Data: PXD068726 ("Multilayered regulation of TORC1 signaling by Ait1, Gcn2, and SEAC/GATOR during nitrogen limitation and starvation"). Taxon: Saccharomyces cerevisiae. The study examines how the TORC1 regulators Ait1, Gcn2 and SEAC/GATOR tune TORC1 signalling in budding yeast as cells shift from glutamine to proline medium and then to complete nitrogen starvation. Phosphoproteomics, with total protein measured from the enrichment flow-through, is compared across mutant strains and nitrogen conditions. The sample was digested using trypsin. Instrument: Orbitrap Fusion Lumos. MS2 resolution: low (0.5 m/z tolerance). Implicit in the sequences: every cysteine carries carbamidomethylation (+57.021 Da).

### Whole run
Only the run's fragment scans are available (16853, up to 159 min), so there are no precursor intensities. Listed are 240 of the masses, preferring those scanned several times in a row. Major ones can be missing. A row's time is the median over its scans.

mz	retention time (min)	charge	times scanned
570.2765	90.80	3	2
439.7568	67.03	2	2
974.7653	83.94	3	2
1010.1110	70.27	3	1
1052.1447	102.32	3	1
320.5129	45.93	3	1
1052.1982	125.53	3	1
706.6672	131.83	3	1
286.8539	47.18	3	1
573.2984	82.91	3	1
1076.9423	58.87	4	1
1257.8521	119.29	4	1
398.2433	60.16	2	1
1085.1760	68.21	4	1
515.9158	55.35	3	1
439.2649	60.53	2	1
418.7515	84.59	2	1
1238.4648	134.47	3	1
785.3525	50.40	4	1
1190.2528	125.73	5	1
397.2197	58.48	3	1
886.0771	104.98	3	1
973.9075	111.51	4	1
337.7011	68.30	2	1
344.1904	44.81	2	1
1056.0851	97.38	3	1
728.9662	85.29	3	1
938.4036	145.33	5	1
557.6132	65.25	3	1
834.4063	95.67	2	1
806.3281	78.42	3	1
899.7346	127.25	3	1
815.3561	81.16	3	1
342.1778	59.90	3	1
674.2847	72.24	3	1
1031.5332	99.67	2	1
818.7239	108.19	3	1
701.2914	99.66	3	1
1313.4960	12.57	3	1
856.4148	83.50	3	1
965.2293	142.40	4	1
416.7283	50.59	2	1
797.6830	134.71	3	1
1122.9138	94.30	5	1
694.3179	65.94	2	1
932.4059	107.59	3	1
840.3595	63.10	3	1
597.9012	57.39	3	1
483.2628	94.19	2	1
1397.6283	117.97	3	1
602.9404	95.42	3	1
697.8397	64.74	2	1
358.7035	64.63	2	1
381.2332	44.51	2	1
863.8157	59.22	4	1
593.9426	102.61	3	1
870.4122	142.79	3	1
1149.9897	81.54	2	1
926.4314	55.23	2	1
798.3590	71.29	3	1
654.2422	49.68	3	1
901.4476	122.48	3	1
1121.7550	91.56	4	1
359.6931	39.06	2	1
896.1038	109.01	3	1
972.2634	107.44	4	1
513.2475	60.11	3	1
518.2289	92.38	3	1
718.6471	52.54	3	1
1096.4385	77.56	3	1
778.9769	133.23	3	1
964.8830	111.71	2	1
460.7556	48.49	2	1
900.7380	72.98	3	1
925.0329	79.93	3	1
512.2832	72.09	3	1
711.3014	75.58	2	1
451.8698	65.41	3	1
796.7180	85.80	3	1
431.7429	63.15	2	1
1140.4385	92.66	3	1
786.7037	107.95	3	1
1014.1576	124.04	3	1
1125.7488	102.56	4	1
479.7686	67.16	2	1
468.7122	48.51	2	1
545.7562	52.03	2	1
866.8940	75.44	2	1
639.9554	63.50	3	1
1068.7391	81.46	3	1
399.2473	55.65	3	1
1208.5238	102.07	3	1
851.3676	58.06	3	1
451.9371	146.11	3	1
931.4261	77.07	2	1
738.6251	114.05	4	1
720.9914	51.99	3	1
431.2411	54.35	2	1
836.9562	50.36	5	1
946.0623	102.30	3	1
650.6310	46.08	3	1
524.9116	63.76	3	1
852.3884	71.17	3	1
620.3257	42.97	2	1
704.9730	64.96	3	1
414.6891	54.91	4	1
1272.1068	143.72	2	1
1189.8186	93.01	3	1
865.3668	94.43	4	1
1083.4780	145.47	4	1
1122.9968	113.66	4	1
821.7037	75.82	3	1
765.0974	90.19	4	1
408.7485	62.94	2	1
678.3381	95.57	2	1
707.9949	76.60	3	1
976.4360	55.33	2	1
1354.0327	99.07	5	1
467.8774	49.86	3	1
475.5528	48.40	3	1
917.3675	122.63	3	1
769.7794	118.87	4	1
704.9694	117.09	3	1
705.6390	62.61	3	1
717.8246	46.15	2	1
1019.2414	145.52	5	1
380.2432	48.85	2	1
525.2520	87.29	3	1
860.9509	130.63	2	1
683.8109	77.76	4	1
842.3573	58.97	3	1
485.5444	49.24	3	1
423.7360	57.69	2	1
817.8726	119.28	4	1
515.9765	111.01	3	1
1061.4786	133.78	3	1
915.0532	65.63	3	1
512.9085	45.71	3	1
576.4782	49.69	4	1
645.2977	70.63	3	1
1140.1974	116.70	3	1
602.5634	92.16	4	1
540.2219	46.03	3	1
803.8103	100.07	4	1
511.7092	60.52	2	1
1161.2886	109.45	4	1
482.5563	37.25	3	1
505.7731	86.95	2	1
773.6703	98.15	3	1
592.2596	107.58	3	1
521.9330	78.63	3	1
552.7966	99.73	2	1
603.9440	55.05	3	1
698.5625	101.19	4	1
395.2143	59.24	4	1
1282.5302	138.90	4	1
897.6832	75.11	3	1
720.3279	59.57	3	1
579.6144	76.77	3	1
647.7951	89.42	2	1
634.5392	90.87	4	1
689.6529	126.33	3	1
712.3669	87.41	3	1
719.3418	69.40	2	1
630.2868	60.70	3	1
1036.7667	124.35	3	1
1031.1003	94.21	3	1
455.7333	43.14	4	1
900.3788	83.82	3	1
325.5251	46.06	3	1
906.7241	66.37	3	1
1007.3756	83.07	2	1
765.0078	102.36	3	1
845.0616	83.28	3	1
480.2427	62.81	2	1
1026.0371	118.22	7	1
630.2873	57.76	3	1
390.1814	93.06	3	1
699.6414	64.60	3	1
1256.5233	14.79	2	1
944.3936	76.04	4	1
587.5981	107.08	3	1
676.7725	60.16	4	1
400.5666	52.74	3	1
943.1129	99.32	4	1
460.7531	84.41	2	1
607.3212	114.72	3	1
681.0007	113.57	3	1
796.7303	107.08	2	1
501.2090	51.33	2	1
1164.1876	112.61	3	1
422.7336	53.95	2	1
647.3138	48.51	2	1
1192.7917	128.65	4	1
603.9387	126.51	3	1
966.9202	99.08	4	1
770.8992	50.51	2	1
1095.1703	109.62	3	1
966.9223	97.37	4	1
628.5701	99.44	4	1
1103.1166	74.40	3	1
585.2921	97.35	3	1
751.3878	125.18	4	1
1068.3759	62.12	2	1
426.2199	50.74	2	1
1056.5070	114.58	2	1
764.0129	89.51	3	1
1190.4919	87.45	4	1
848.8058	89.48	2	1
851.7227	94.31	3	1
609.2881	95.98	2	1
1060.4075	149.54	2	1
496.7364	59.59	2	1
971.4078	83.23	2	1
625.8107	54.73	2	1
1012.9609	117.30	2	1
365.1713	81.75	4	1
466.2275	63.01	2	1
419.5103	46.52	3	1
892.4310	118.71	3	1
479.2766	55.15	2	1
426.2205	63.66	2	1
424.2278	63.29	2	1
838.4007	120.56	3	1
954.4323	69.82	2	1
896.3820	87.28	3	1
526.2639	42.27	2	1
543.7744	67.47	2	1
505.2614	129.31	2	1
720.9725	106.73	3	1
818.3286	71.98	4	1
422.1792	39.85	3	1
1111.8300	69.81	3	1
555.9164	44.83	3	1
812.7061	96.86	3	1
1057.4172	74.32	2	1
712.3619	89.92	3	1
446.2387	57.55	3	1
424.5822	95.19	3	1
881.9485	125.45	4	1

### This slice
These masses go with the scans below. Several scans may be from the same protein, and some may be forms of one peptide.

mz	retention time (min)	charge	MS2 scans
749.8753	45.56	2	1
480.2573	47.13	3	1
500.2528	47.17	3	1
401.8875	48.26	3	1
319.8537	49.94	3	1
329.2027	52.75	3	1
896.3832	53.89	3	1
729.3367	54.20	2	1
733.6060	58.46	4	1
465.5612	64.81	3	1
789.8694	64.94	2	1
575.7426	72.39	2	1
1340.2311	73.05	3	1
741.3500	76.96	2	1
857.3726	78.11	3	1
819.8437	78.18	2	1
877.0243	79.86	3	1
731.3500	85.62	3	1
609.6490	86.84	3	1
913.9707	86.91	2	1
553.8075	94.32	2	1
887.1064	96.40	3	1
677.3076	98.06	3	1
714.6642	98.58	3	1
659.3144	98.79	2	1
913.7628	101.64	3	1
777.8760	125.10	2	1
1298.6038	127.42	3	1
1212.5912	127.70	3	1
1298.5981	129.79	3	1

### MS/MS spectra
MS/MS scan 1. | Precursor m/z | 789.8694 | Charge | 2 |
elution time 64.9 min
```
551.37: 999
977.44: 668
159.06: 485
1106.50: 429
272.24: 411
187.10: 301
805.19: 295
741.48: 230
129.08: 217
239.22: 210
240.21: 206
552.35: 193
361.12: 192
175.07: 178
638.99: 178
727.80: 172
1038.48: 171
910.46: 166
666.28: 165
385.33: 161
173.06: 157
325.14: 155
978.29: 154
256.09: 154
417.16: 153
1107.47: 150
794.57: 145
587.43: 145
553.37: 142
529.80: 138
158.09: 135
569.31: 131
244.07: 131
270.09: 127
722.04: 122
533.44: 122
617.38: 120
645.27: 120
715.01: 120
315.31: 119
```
Leading candidate: SVQKQDEDPLS[Phospho]PR
Probability correct: 0.99
Protein: Protein HBT1 (HBT1, Q07653)
Fragment matches:
158.09  y1-NH3
159.06  a2
175.07  y1
187.10  b2
272.24  y2
315.31  b3
551.37  y5-H3PO4
666.28  y6-H3PO4
910.46  y8-H3PO4
1038.48  y9-H3PO4

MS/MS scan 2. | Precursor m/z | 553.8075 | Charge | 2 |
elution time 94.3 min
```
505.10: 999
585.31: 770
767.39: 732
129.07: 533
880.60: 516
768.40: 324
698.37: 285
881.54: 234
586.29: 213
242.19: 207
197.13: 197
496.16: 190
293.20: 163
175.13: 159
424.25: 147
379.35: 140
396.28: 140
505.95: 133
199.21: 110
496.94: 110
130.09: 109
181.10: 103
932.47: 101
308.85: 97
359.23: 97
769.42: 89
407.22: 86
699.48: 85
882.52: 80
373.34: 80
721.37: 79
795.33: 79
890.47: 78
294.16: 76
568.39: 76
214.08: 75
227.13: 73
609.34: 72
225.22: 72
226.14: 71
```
Leading candidate: KIS[Phospho]LPEALR
Probability correct: 0.99
Protein: F-actin capping regulator BSP1 (BSP1, Q06604)
Fragment matches:
175.13  y1
214.08  a2
225.22  b2-NH3
242.19  b2
293.20  y5 2+
359.23  y3
424.25  b4-H3PO4
505.10  prec-H3PO4 2+
568.39  y5-NH3
585.31  y5
586.29  y5 13C
698.37  y6
699.48  y6 13C
721.37  b7-H3PO4
767.39  y7-H3PO4
768.40  y7-H3PO4 13C
880.60  y8-H3PO4
881.54  y8-H3PO4 13C
932.47  b8

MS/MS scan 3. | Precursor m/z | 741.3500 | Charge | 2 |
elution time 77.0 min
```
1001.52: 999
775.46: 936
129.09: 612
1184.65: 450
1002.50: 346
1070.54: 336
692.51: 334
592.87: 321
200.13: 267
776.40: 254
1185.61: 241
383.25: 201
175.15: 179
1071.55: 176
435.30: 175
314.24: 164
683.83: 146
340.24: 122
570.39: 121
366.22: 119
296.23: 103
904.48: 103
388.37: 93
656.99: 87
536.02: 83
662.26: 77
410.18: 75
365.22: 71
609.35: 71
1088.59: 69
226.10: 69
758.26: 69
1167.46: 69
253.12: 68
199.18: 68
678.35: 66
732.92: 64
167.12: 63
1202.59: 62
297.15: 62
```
Leading candidate: AKNS[Phospho]PEPNEFLR
Probability correct: 0.99
Protein: AP-3 complex subunit delta (APL5, Q08951)
Fragment matches:
175.15  y1
200.13  b2
296.23  b3-H2O
314.24  b3
383.25  b4-H3PO4
388.37  y6 2+
435.30  y3
536.02  y9-H3PO4 2+
592.87  y10-H3PO4 2+
609.35  b6-H3PO4
656.99  y11-H3PO4 2+
678.35  y5
692.51  prec-H3PO4 2+
758.26  y6-NH3
775.46  y6
776.40  y6 13C
904.48  y7
1001.52  y8
1002.50  y8 13C
1070.54  y9-H3PO4
1071.55  y9-H3PO4 13C
1184.65  y10-H3PO4
1185.61  y10-H3PO4 13C

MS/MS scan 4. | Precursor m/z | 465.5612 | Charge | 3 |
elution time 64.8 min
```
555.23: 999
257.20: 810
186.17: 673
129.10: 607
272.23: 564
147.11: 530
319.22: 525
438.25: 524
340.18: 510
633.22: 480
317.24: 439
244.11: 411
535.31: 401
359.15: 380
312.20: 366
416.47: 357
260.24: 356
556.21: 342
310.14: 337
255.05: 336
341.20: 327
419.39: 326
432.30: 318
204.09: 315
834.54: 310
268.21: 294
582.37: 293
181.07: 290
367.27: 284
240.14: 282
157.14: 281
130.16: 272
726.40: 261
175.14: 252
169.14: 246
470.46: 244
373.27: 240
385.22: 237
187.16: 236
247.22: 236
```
Leading candidate: KQT[Phospho]PENEDLLK
Probability correct: 0.99
Protein: Myosin-like protein (MLP1, A7A054)
Fragment matches:
129.10  y1-H2O or b2 2+
147.11  y1
240.14  b2-NH3
257.20  b2
260.24  y2
268.21  b4 2+
373.27  y3
438.25  b3
470.46  y8-H2O 2+ or y4-H2O
535.31  b4

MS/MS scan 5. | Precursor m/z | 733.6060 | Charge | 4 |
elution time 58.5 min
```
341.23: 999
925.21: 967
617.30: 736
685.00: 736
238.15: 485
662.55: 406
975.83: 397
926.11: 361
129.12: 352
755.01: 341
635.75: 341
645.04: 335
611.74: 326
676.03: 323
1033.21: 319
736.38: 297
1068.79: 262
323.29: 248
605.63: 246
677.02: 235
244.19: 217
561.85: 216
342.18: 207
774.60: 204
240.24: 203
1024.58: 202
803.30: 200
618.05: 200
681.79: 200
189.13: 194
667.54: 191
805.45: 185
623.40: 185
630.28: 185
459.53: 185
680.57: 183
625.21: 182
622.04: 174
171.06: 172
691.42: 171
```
Leading candidate: STSPAANS[Phospho]ADTPNETGKRPLEEEKPPK
Probability correct: 0.55
Alternatives: STS[Phospho]PAANSADTPNETGKRPLEEEKPPK, 0.20; STSPAANSADT[Phospho]PNETGKRPLEEEKPPK, 0.10
Too few site-determining ions to place the modification firmly.
Protein: Actin-related protein 4 (ARP4, P80428)
Fragment matches, assuming the first:
129.12  y1-H2O
171.06  b2-H2O or y3 2+
189.13  b2
244.19  y2
323.29  y3-H2O
341.23  y3
617.30  y16 3+
676.03  y11 2+
755.01  y13 2+
925.21  y16 2+
975.83  y17 2+
1033.21  y18 2+
1068.79  y19 2+

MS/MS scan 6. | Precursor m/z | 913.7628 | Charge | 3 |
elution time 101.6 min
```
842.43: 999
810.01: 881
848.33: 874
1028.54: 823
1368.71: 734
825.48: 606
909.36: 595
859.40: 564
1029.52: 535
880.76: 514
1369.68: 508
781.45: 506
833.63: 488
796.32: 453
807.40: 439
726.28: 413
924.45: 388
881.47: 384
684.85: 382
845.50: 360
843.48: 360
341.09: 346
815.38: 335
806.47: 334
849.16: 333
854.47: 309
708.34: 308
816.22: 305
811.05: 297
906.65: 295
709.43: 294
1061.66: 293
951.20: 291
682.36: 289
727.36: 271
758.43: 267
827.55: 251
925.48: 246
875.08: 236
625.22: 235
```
Leading candidate: LREWQNSNPQDLHVVT[Phospho]S[Phospho]QISAR isolated at M+1
Probability correct: 0.25
Alternatives: LREWQNSNPQDLHVVTS[Phospho]QIS[Phospho]AR isolated at M+1, 0.25; LREWQNSNPQDLHVVT[Phospho]SQIS[Phospho]AR isolated at M+1, 0.25
Too few site-determining ions to place the modification firmly.
Protein: Urea active transporter (DUR3, P33413), if the peptide is right
Fragment matches, assuming the first:
684.85  b11 2+
758.43  y13-H3PO4 2+
807.40  y13 2+
810.01  b13 2+
827.55  b6
859.40  b14 2+
880.76  prec-H3PO4 3+
909.36  b15 2+
1028.54  b8
1029.52  b8 13C
1368.71  b11
1369.68  b11 13C

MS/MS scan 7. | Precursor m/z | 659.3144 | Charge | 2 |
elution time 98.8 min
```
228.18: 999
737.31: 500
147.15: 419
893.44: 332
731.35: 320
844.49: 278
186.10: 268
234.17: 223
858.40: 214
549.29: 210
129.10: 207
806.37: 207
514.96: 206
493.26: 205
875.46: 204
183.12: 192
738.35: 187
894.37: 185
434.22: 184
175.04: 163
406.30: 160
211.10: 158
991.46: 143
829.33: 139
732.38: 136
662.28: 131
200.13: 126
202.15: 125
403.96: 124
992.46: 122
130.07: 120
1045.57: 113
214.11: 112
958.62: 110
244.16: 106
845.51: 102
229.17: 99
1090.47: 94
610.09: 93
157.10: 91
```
Leading candidate: INVSS[Phospho]PFSSATK
Probability correct: 0.90
Alternatives: INVS[Phospho]SPFSSATK, 0.05
Too few site-determining ions to place the modification firmly.
Protein: General transcription and DNA repair factor IIH subunit TFB6 (TFB6, Q08816)
Fragment matches, assuming the first:
129.10  y1-H2O
147.15  y1
200.13  a2
211.10  b2-NH3
228.18  b2
403.96  y8-H3PO4 2+
406.30  y4
493.26  y5
737.31  y7
738.35  y7 13C
806.37  y8-H3PO4
893.44  y9-H3PO4
991.46  y9
1090.47  y10

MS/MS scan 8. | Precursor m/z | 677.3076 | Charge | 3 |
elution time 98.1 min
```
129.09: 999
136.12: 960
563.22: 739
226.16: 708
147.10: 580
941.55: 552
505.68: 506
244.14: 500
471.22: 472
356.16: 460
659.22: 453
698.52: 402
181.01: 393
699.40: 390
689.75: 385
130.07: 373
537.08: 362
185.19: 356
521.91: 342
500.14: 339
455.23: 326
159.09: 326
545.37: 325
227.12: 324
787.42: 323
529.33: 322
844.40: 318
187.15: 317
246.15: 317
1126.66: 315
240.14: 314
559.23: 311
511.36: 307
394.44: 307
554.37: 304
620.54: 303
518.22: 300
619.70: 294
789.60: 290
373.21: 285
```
Leading candidate: ENEYGTLDS[Phospho]PGHLYQVK
Probability correct: 0.99
Protein: Serine palmitoyltransferase 2 (LCB2, P40970)
Fragment matches:
129.09  y1-H2O
136.12  imm Y
147.10  y1
244.14  b2
246.15  y2
373.21  b3
394.44  y6 2+
471.22  y8 2+
518.22  b4-H2O
545.37  b9 2+
619.70  y11-H3PO4 2+
698.52  b13-H3PO4 2+
787.42  y6
844.40  y7
941.55  y8

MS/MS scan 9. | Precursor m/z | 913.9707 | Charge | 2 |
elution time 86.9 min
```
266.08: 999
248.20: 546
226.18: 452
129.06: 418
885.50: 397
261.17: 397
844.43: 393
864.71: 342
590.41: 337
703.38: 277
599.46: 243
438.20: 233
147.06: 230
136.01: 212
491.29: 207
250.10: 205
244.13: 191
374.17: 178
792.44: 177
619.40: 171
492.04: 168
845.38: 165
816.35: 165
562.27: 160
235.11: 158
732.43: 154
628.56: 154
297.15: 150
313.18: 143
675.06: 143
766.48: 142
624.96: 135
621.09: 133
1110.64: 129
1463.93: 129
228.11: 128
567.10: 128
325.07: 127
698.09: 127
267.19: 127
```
Leading candidate: GAHPGAVLLS[Phospho]PQSSAINK
Probability correct: 0.99
Protein: RNA-binding protein VTS1 (VTS1, Q08831)
Fragment matches:
129.06  b2
147.06  y1
244.13  y2-NH3
248.20  b3-H2O
261.17  y2
266.08  b3
374.17  y3
491.29  b6
492.04  b11-H3PO4 2+ or b10 2+
562.27  a7
590.41  b7
599.46  b13-H3PO4 2+
619.40  y6
703.38  b8
732.43  y15-H3PO4 2+
816.35  b9
844.43  y8
845.38  y8 13C
864.71  prec-H3PO4 2+
885.50  b10-H3PO4 or y17 2+
1110.64  b12-H3PO4
1463.93  y15-H3PO4

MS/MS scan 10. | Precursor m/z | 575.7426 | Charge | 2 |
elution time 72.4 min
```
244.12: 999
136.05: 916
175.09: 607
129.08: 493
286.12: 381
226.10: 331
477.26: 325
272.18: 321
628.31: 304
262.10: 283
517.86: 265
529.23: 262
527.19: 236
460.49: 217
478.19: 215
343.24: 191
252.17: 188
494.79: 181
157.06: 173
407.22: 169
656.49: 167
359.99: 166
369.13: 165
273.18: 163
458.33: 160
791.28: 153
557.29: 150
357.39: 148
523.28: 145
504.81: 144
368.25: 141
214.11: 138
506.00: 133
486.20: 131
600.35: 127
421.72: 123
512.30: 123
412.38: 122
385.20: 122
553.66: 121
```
Leading candidate: DKVDAVYSS[Phospho]S
Probability correct: 0.55
Alternatives: DKVDAVYSSS[Phospho], 0.25; DKVDAVYS[Phospho]SS, 0.20
Too few site-determining ions to place the modification firmly.
Protein: Long-chain-fatty-acid--CoA ligase 1 (FAA1, P30624)
Fragment matches, assuming the first:
136.05  imm Y
175.09  y2-H3PO4
226.10  b2-H2O
244.12  b2
262.10  y3-H3PO4
343.24  b3
359.99  y3
458.33  b4
512.30  b5-NH3
523.28  y4 or b9 2+
529.23  b5
600.35  a6
628.31  b6

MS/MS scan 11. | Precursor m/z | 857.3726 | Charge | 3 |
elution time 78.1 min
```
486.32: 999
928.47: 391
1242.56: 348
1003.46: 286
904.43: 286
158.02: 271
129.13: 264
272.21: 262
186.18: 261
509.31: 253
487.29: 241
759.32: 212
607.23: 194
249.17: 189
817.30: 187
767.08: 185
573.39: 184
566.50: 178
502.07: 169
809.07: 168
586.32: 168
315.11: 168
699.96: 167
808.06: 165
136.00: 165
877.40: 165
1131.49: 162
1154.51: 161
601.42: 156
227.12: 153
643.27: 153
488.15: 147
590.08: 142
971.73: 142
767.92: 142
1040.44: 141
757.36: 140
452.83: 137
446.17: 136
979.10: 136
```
Leading candidate: NAESKDSDGVQVANES[Phospho]EEDPELK
Probability correct: 0.99
Protein: Peroxisomal membrane protein import receptor PEX19 (PEX19, Q07418)
Fragment matches:
129.13  y1-H2O
158.02  a2 or b3 2+
186.18  b2
315.11  b3
452.83  b9 2+
486.32  y4
487.29  y4 13C
566.50  b11 2+
586.32  y10-H3PO4 2+
601.42  y5
904.43  b9
928.47  y8-H3PO4
1003.46  b10
1131.49  b11
1242.56  y11-H3PO4

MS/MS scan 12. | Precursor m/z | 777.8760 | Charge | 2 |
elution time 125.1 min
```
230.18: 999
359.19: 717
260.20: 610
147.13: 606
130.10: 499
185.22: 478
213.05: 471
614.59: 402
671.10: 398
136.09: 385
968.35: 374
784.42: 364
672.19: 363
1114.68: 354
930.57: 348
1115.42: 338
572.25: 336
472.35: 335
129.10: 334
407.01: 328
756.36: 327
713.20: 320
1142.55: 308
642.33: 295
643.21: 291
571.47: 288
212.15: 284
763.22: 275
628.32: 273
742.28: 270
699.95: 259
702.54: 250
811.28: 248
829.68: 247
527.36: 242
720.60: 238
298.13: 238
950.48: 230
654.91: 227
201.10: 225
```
Leading candidate: DNLS[Phospho]DTEEVIVIK
Probability correct: 0.98
Protein: AP-3 complex subunit delta (APL5, Q08951)
Fragment matches:
129.10  y1-H2O
130.10  y1-NH3
147.13  y1
212.15  b2-H2O
213.05  b2-NH3
230.18  b2
260.20  y2
359.19  y3
472.35  y4
527.36  b5-H3PO4
571.47  y5
614.59  y11-H3PO4 2+
628.32  b6-H3PO4
720.60  y12 2+
829.68  y7
930.57  y8
1114.68  y10-H3PO4

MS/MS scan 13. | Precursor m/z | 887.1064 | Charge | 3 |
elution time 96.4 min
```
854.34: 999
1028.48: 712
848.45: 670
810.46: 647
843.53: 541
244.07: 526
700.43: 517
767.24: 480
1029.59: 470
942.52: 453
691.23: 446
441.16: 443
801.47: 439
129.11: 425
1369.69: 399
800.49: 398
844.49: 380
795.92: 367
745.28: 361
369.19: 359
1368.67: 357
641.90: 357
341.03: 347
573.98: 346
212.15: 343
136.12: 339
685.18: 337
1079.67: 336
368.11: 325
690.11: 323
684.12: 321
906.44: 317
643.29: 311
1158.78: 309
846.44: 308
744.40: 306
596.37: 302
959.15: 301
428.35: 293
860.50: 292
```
Leading candidate: LREWQNSNPQDLHVVTSQIS[Phospho]AR isolated at M+1
Probability correct: 0.40
Alternatives: LREWQNSNPQDLHVVTS[Phospho]QISAR isolated at M+1, 0.40
Too few site-determining ions to place the modification firmly.
Protein: Urea active transporter (DUR3, P33413)
Fragment matches, assuming the first:
428.35  y4-H3PO4
643.29  y6-H3PO4
685.18  b11 2+
744.40  y7-H3PO4
767.24  y13 2+ or y14-H3PO4 2+
843.53  y8-H3PO4
844.49  y8-H3PO4 13C
854.34  prec-H3PO4 3+
942.52  y9-H3PO4
1028.48  b8
1029.59  b8 13C
1079.67  y10-H3PO4
1368.67  b11

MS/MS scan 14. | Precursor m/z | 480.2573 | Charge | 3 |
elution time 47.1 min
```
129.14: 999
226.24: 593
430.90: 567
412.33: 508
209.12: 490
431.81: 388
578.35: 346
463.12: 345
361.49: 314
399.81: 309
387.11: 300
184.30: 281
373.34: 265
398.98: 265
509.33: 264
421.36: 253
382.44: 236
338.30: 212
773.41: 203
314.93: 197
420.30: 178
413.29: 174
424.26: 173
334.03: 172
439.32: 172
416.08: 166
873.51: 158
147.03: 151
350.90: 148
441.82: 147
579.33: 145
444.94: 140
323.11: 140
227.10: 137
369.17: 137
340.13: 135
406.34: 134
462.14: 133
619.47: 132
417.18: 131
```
Leading candidate: NKPKPTPPS[Phospho]PPAK
Probability correct: 0.99
Protein: F-actin capping regulator BSP1 (BSP1, Q06604)
Fragment matches:
129.14  y1-H2O
147.03  y1
323.11  b3-NH3
334.03  b6 2+
340.13  b3
373.34  b7-H2O 2+
382.44  b7 2+
387.11  y7 2+
399.81  y11 3+
412.33  y4
413.29  y4 13C
430.90  b8 2+
773.41  y7
873.51  y9-H3PO4

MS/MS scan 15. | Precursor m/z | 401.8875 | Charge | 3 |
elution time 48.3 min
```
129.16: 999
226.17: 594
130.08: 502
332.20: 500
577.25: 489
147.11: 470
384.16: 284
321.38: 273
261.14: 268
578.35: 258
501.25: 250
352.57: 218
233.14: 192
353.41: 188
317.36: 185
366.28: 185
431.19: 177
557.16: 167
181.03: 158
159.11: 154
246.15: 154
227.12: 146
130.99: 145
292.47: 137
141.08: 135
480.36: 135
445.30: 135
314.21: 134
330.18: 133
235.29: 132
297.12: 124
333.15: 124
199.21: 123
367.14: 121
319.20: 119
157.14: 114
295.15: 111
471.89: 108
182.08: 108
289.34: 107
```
Leading candidate: QDASPKPYAVK
Probability correct: 0.99
Protein: Large ribosomal subunit protein eL8B (RPL8B, P29453) (or a close relative)
Fragment matches:
129.16  y1-H2O
147.11  y1
246.15  y2
289.34  y5 2+
314.21  b6 2+
317.36  y3
384.16  b4-H2O
445.30  y8 2+
480.36  y4
577.25  y5

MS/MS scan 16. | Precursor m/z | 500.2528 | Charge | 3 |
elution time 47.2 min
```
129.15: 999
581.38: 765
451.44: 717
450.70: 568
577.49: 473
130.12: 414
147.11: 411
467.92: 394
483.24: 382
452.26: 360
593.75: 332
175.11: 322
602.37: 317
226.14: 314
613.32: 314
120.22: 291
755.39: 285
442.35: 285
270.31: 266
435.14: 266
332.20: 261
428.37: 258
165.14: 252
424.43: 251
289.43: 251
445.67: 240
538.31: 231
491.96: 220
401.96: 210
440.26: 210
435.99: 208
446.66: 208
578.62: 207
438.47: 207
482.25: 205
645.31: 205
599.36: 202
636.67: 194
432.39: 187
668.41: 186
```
Relative to scan 15, this peptide measures about 295.10 Da heavier. Shared peaks include that scan's y1, y5, y5 2+ and y8 2+.
Leading candidate: S[Phospho]KQDASPKPYAVK
Probability correct: 0.85
Alternatives: SKQDAS[Phospho]PKPYAVK, 0.10
Too few site-determining ions to place the modification firmly.
Protein: Large ribosomal subunit protein eL8B (RPL8B, P29453) (or a close relative)
Fragment matches, assuming the first:
129.15  y1-H2O
147.11  y1
270.31  b4 2+
289.43  y5 2+
401.96  y7 2+
424.43  b3
445.67  y8 2+
467.92  prec-H3PO4 3+
538.31  y10 2+
577.49  y5
599.36  b6-H3PO4
602.37  y11 2+

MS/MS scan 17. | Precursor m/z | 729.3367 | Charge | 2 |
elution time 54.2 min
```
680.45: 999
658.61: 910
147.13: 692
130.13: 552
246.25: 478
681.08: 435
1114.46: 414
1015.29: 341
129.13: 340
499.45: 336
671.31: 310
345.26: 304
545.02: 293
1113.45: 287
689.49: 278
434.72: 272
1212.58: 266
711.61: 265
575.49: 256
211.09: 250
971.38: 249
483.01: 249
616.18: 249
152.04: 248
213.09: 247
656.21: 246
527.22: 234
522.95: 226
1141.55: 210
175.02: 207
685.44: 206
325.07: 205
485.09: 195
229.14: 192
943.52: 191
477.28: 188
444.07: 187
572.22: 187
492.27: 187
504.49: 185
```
Leading candidate: ARDTT[Phospho]EETEVVK
Probability correct: 0.80
Alternatives: ARDT[Phospho]TEETEVVK, 0.10; ARDTTEET[Phospho]EVVK, 0.05
Too few site-determining ions to place the modification firmly.
Protein: Nucleolar protein 16 (NOP16, P40007)
Fragment matches, assuming the first:
129.13  y1-H2O
130.13  y1-NH3
147.13  y1
211.09  b2-NH3
229.14  y2-NH3
246.25  y2
325.07  b3-H2O
345.26  y3
444.07  b8-H3PO4 2+ or b4
527.22  b5-H3PO4
575.49  y5
656.21  b6-H3PO4 or b11 2+
680.45  prec-H3PO4 2+
1113.45  b9
1114.46  b10-H3PO4
1212.58  b10 or y10-H2O

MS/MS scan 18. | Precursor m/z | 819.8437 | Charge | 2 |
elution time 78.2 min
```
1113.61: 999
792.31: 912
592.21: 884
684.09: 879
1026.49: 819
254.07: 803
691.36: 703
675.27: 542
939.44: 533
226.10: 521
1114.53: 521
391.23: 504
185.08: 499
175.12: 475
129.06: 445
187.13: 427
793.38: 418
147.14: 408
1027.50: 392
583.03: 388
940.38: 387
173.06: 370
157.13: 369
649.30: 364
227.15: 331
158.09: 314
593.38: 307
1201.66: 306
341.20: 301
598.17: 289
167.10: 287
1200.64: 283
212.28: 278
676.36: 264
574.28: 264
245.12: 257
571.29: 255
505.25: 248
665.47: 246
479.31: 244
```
Leading candidate: SSS[Phospho]PSSSFTVSSNER
Probability correct: 0.50
Alternatives: SS[Phospho]SPSSSFTVSSNER, 0.25; S[Phospho]SSPSSSFTVSSNER, 0.20
Too few site-determining ions to place the modification firmly.
Protein: Inositolphosphotransferase 1 (IPT1, P38954)
Fragment matches, assuming the first:
147.14  a2
157.13  y1-H2O or b2-H2O
175.12  y1 or b2
341.20  b4-H3PO4
505.25  y4
574.28  y5-H2O
592.21  y5
593.38  y5 13C
649.30  y12 2+
691.36  y6
792.31  y7
793.38  y7 13C
939.44  y8
940.38  y8 13C
1026.49  y9
1027.50  y9 13C
1113.61  y10
1114.53  y10 13C
1200.64  y11

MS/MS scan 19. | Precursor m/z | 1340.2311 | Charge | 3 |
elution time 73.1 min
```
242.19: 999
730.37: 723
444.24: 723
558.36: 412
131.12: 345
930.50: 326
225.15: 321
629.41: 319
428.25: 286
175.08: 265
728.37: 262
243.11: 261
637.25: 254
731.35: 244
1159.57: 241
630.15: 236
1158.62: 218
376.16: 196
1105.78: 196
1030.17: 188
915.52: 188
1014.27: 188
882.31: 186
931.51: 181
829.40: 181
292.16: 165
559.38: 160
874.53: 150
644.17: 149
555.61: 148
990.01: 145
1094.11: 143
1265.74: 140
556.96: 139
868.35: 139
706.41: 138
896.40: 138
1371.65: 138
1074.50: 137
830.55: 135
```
Leading candidate: LQINDSDNDNDDNNNDNNKGDGNDDDNNTVTANPTAR
Probability correct: 0.90
Protein: Uncharacterized protein YJR012C (YJR012C, P47087)
Fragment matches:
175.08  y1
225.15  b2-NH3
242.19  b2
444.24  y4
558.36  y5
559.38  y5 13C
629.41  y6
637.25  y12 2+
730.37  y7
731.35  y7 13C
829.40  y8
882.31  b8-H2O
930.50  y9
931.51  y9 13C
1158.62  y11
1159.57  y22 2+
1371.65  y13-NH3

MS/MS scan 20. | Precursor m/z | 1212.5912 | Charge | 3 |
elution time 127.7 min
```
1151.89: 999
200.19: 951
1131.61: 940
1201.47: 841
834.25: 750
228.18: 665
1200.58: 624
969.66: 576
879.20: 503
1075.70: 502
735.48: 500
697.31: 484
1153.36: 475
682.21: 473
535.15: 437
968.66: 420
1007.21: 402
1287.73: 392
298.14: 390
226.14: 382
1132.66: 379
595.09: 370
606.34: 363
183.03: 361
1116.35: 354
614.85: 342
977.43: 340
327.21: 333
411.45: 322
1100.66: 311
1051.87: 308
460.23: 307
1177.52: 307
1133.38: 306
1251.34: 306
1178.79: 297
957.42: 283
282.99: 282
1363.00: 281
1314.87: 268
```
Leading candidate: NILEQVDRPLYNLPQTGANISS[Phospho]PAEVEENSEK isolated at M+1
Probability correct: 0.70
Alternatives: NILEQVDRPLYNLPQTGANIS[Phospho]SPAEVEENSEK isolated at M+1, 0.10; NILEQVDRPLYNLPQT[Phospho]GANISSPAEVEENSEK isolated at M+1, 0.10
Too few site-determining ions to place the modification firmly.
Protein: Vacuolar protein sorting-associated protein 5 (VPS5, Q92331)
Fragment matches, assuming the first:
200.19  a2
228.18  b2
606.34  y5
697.31  b6
735.48  y6
834.25  y7
968.66  b8
1131.61  y10
1132.66  y10 13C
1178.79  b10
1200.58  y11-H3PO4
1287.73  b24-H3PO4 2+ or y12-H3PO4
1363.00  y25-H3PO4 2+

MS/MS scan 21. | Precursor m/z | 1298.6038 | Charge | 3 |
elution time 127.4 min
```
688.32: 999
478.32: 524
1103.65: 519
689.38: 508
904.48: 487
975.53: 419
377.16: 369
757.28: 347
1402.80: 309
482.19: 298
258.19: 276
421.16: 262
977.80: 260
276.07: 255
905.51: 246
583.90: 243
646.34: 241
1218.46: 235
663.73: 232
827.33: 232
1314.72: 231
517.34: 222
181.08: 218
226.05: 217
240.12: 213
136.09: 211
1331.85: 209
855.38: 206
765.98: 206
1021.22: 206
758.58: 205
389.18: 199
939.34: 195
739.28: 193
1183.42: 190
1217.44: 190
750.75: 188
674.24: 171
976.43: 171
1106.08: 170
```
Leading candidate: ENYQELGSLQSSSQTQLENANAANNGAAFS[Phospho]PLTTTR isolated at M+1
Probability correct: 0.90
Protein: Mediator of RNA polymerase II transcription subunit 2 (MED2, Q12124)
Fragment matches:
136.09  imm Y
226.05  b2-H2O
258.19  y2-H2O
276.07  y2
377.16  y3
389.18  b3-H2O or b6 2+
478.32  y4
646.34  b5-H2O
688.32  y6
689.38  y6 13C
750.75  y14 2+
757.28  y7-H3PO4
855.38  y7
904.48  y8-H3PO4
905.51  y8-H3PO4 13C
975.53  y9-H3PO4
976.43  y9-H3PO4 13C
1103.65  y11-H3PO4
1183.42  y11-H2O
1217.44  y12-H3PO4
1402.80  y14-H3PO4

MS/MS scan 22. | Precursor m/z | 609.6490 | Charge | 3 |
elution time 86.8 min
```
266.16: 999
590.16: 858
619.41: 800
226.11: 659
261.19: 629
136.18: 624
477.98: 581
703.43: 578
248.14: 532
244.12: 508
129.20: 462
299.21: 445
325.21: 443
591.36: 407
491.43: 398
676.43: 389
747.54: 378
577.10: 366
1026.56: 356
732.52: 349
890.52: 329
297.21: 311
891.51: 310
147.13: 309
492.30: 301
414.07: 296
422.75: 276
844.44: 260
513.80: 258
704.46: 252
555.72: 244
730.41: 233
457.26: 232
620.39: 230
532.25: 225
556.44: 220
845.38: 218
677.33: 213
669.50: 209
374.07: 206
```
Same neutral mass as scan 9, in a different charge state and at about the same time. Shared peaks include that scan's b2, b3, b8, y1, y2, y6 and y8.
Leading candidate: GAHPGAVLLS[Phospho]PQSSAINK
Probability correct: 0.99
Protein: RNA-binding protein VTS1 (VTS1, Q08831)
Fragment matches:
129.20  b2
147.13  y1
248.14  b3-H2O
261.19  y2
266.16  b3
422.75  y8 2+
457.26  y9-H3PO4 2+
513.80  y10-H3PO4 2+
532.25  y5
555.72  b12-H3PO4 2+
577.10  prec-H3PO4 3+
619.41  y6
620.39  y6 13C
703.43  b8
730.41  y7-NH3
747.54  y7
844.44  y8

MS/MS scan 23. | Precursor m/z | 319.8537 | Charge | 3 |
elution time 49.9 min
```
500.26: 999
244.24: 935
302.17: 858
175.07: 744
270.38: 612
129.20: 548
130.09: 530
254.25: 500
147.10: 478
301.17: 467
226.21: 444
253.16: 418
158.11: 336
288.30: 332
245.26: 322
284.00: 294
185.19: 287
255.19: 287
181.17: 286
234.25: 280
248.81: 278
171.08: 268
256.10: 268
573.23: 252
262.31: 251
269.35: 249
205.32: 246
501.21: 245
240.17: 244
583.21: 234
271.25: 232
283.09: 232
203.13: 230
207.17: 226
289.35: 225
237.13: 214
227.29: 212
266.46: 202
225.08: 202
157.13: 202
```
Leading candidate: LRDDTLPK
Probability correct: 0.95
Protein: Cytochrome b-c1 complex subunit 1, mitochondrial (COR1, P07256)
Fragment matches:
129.20  y1-H2O
147.10  y1
226.21  y2-H2O
244.24  y2
270.38  b2
301.17  b5 2+
500.26  b4
501.21  b4 13C
573.23  y5

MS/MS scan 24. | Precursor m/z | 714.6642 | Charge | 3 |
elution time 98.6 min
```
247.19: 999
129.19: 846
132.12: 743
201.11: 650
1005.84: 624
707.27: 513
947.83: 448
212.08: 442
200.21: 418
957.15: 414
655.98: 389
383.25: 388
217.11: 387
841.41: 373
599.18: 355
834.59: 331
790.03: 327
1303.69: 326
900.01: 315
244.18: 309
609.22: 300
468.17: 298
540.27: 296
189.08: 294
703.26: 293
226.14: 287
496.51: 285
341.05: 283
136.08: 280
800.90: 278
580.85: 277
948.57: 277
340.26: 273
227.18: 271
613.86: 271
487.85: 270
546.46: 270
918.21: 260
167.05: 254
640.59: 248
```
Leading candidate: AKNS[Phospho]PEPNEFLRDQSTDI isolated at M+1
Probability correct: 0.98
Protein: AP-3 complex subunit delta (APL5, Q08951)
Fragment matches:
132.12  y1
200.21  b2
247.19  y2
383.25  b4-H3PO4
609.22  b6-H3PO4
707.27  b6
790.03  b13 2+
834.59  y7
947.83  b16 2+
1005.84  b17 2+

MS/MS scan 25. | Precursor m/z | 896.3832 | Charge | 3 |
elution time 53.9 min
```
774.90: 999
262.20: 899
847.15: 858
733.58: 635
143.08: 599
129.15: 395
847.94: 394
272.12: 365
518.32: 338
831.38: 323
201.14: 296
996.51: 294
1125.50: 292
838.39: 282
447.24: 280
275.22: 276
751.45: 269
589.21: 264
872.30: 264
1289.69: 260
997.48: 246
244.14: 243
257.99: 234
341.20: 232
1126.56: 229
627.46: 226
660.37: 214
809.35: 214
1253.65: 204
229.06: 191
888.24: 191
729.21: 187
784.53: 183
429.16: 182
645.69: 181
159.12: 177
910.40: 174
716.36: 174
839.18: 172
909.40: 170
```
Leading candidate: not identified

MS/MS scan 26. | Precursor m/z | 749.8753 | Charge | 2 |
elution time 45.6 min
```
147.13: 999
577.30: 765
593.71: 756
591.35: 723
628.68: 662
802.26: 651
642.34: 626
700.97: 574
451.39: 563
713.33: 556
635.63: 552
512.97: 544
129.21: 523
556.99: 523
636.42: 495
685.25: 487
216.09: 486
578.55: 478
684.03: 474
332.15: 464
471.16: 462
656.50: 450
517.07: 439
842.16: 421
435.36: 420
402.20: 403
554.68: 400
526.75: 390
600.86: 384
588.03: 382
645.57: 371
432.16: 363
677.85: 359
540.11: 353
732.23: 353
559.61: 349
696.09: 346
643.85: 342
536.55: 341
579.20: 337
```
Leading candidate: SKQDAS[Phospho]PKPYAVK
Probability correct: 0.90
Protein: Large ribosomal subunit protein eL8B (RPL8B, P29453) (or a close relative)
Fragment matches:
147.13  y1
216.09  b2
577.30  y5
578.55  b11-H3PO4 2+ or y10 2+
642.34  y11 2+
700.97  prec-H3PO4 2+
802.26  y7

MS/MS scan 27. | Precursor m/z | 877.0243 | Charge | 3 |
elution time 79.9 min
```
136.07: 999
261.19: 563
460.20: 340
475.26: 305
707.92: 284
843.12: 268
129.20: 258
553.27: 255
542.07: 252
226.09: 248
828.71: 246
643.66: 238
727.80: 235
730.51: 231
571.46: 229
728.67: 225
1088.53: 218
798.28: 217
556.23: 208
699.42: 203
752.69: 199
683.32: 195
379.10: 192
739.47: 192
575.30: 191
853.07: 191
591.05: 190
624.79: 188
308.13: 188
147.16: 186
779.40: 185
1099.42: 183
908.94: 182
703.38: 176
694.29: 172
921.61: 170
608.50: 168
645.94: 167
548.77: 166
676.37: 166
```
Leading candidate: ASYGSGGNSQNQEYSS[Phospho]DDNIDVNK
Probability correct: 0.65
Alternatives: ASYGSGGNSQNQEYS[Phospho]SDDNIDVNK, 0.15
Too few site-determining ions to place the modification firmly.
Protein: Protein HBT1 (HBT1, Q07653), if the peptide is right
Fragment matches, assuming the first:
129.20  y1-H2O
136.07  imm Y
147.16  y1
261.19  y2
379.10  b4
475.26  y4
676.37  b8-H2O
694.29  b8
1088.53  y10-H3PO4
1099.42  y9

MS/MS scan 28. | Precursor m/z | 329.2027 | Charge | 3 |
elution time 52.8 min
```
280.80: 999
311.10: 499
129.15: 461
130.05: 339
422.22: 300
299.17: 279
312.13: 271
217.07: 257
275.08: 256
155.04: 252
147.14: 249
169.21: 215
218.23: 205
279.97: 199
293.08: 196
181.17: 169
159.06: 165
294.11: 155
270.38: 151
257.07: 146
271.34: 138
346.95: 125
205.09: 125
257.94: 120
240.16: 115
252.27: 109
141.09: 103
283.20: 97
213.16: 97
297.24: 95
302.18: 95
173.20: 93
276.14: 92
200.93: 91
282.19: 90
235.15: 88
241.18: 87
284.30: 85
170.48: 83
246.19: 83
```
Leading candidate: KVAPAPFGAK
Probability correct: 0.95
Protein: Large ribosomal subunit protein eL8B (RPL8B, P29453) (or a close relative)
Fragment matches:
129.15  y1-H2O
147.14  y1
275.08  y3
282.19  b3-NH3
299.17  b3
422.22  y4

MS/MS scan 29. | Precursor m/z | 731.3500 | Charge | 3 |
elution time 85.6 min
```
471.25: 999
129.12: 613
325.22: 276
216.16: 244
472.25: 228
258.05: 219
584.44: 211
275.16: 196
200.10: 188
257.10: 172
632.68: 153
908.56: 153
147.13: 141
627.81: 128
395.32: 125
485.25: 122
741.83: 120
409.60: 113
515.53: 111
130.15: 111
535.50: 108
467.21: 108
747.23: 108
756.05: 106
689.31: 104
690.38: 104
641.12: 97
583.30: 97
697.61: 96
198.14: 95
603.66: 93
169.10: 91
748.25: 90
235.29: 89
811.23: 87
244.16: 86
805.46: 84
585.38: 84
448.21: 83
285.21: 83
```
Leading candidate: SKS[Phospho]AEPHVNSS[Phospho]PNLIPVQK
Probability correct: 0.70
Alternatives: SKS[Phospho]AEPHVNS[Phospho]SPNLIPVQK, 0.15; S[Phospho]KSAEPHVNSS[Phospho]PNLIPVQK, 0.05
Too few site-determining ions to place the modification firmly.
Protein: RNA-binding protein VTS1 (VTS1, Q08831)
Fragment matches, assuming the first:
129.12  y1-H2O
147.13  y1
198.14  b2-H2O
216.16  b2
275.16  y2
285.21  b3-H3PO4
471.25  y4
472.25  y4 13C
485.25  b5-H3PO4
583.30  b5
584.44  y5
585.38  y5 13C
697.61  y6
756.05  b14-H3PO4 2+
805.46  y14 2+
908.56  y8

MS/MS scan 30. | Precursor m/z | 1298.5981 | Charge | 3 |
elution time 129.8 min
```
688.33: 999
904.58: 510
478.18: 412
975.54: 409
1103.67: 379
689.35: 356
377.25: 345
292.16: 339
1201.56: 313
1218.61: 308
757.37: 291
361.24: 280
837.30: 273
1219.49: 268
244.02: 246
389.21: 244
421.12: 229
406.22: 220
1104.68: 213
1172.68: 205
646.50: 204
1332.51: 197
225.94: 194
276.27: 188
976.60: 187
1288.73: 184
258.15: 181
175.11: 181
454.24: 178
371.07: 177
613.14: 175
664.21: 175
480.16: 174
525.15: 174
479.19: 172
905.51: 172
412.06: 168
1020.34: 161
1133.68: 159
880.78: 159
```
Leading candidate: ENYQELGSLQSSSQTQLENANAANN[Deamidated]GAAFS[Phospho]PLTTTR
Probability correct: 0.85
Protein: Mediator of RNA polymerase II transcription subunit 2 (MED2, Q12124)
Fragment matches:
175.11  y1
244.02  b2
258.15  y2-H2O
276.27  y2
377.25  y3
389.21  b3-H2O or b6 2+
478.18  y4
479.19  y4 13C
664.21  b5
688.33  y6
689.35  y6 13C
757.37  y7-H3PO4
837.30  y7-H2O
904.58  y8-H3PO4
905.51  y8-H3PO4 13C
975.54  y9-H3PO4
976.60  y9-H3PO4 13C
1103.67  y11-H3PO4
1201.56  y11
1218.61  y12-H3PO4
1219.49  y12-H3PO4 13C

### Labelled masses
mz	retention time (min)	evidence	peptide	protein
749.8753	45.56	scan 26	SKQDAS[Phospho]PKPYAVK	RPL8B (or a close relative)
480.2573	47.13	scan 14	NKPKPTPPS[Phospho]PPAK	BSP1
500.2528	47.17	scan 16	S[Phospho]KQDASPKPYAVK (site uncertain)	RPL8B (or a close relative)
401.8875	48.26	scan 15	QDASPKPYAVK	RPL8B (or a close relative)
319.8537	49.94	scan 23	LRDDTLPK	COR1
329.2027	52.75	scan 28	KVAPAPFGAK	RPL8B (or a close relative)
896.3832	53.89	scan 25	not assigned	-
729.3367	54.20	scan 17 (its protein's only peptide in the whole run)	ARDTT[Phospho]EETEVVK (site uncertain)	NOP16 (rests on one peptide)
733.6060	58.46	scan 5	STSPAANS[Phospho]ADTPNETGKRPLEEEKPPK (site uncertain)	ARP4
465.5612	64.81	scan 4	KQT[Phospho]PENEDLLK	MLP1
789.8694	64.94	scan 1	SVQKQDEDPLS[Phospho]PR	HBT1
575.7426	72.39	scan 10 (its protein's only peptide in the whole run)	DKVDAVYSS[Phospho]S (site uncertain)	FAA1 (rests on one peptide)
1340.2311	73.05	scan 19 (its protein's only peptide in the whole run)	LQINDSDNDNDDNNNDNNKGDGNDDDNNTVTANPTAR	YJR012C (rests on one peptide)
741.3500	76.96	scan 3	AKNS[Phospho]PEPNEFLR	APL5
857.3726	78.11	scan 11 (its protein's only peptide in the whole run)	NAESKDSDGVQVANES[Phospho]EEDPELK	PEX19 (rests on one peptide)
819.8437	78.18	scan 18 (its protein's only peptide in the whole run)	SSS[Phospho]PSSSFTVSSNER (site uncertain)	IPT1 (rests on one peptide)
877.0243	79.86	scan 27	ASYGSGGNSQNQEYSS[Phospho]DDNIDVNK (uncertain)	HBT1, if the peptide is right
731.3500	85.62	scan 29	SKS[Phospho]AEPHVNSS[Phospho]PNLIPVQK (site uncertain)	VTS1
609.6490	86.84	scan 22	GAHPGAVLLS[Phospho]PQSSAINK	VTS1
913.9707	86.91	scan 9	GAHPGAVLLS[Phospho]PQSSAINK	VTS1
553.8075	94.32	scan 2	KIS[Phospho]LPEALR	BSP1
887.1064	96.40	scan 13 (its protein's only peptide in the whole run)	LREWQNSNPQDLHVVTSQIS[Phospho]AR isolated at M+1 (site uncertain)	DUR3 (rests on one peptide)
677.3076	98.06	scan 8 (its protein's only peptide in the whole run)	ENEYGTLDS[Phospho]PGHLYQVK	LCB2 (rests on one peptide)
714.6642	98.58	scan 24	AKNS[Phospho]PEPNEFLRDQSTDI isolated at M+1	APL5
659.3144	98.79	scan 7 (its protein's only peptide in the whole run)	INVSS[Phospho]PFSSATK (site uncertain)	TFB6 (rests on one peptide)
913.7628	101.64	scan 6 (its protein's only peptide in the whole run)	LREWQNSNPQDLHVVT[Phospho]S[Phospho]QISAR isolated at M+1 (only a guess)	DUR3, if the peptide is right (rests on one peptide)
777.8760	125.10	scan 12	DNLS[Phospho]DTEEVIVIK	APL5
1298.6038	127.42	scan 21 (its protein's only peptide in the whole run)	ENYQELGSLQSSSQTQLENANAANNGAAFS[Phospho]PLTTTR isolated at M+1	MED2 (rests on one peptide)
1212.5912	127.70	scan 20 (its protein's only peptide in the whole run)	NILEQVDRPLYNLPQTGANISS[Phospho]PAEVEENSEK isolated at M+1 (site uncertain)	VPS5 (rests on one peptide)
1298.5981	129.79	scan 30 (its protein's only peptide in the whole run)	ENYQELGSLQSSSQTQLENANAANN[Deamidated]GAAFS[Phospho]PLTTTR	MED2 (rests on one peptide)

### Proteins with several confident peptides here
- Scans 2 and 14: 2 peptides of F-actin capping regulator BSP1 (BSP1, Q06604). These scans cover residues 301-313 and 478-486 of its 576 residues.
- Scans 3, 12 and 24: 3 peptides of AP-3 complex subunit delta (APL5, Q08951). These scans cover residues 885-897 and 915-932 of its 932 residues.
- Scans 9, 22 and 29: 2 peptides of RNA-binding protein VTS1 (VTS1, Q08831). These scans cover residues 21-38 and 309-327 of its 523 residues.
- Scans 15, 16, 26 and 28: 3 peptides of Large ribosomal subunit protein eL8B (RPL8B, P29453). These scans cover residues 6-15 and 121-133 of its 256 residues. Each could also come from a close relative.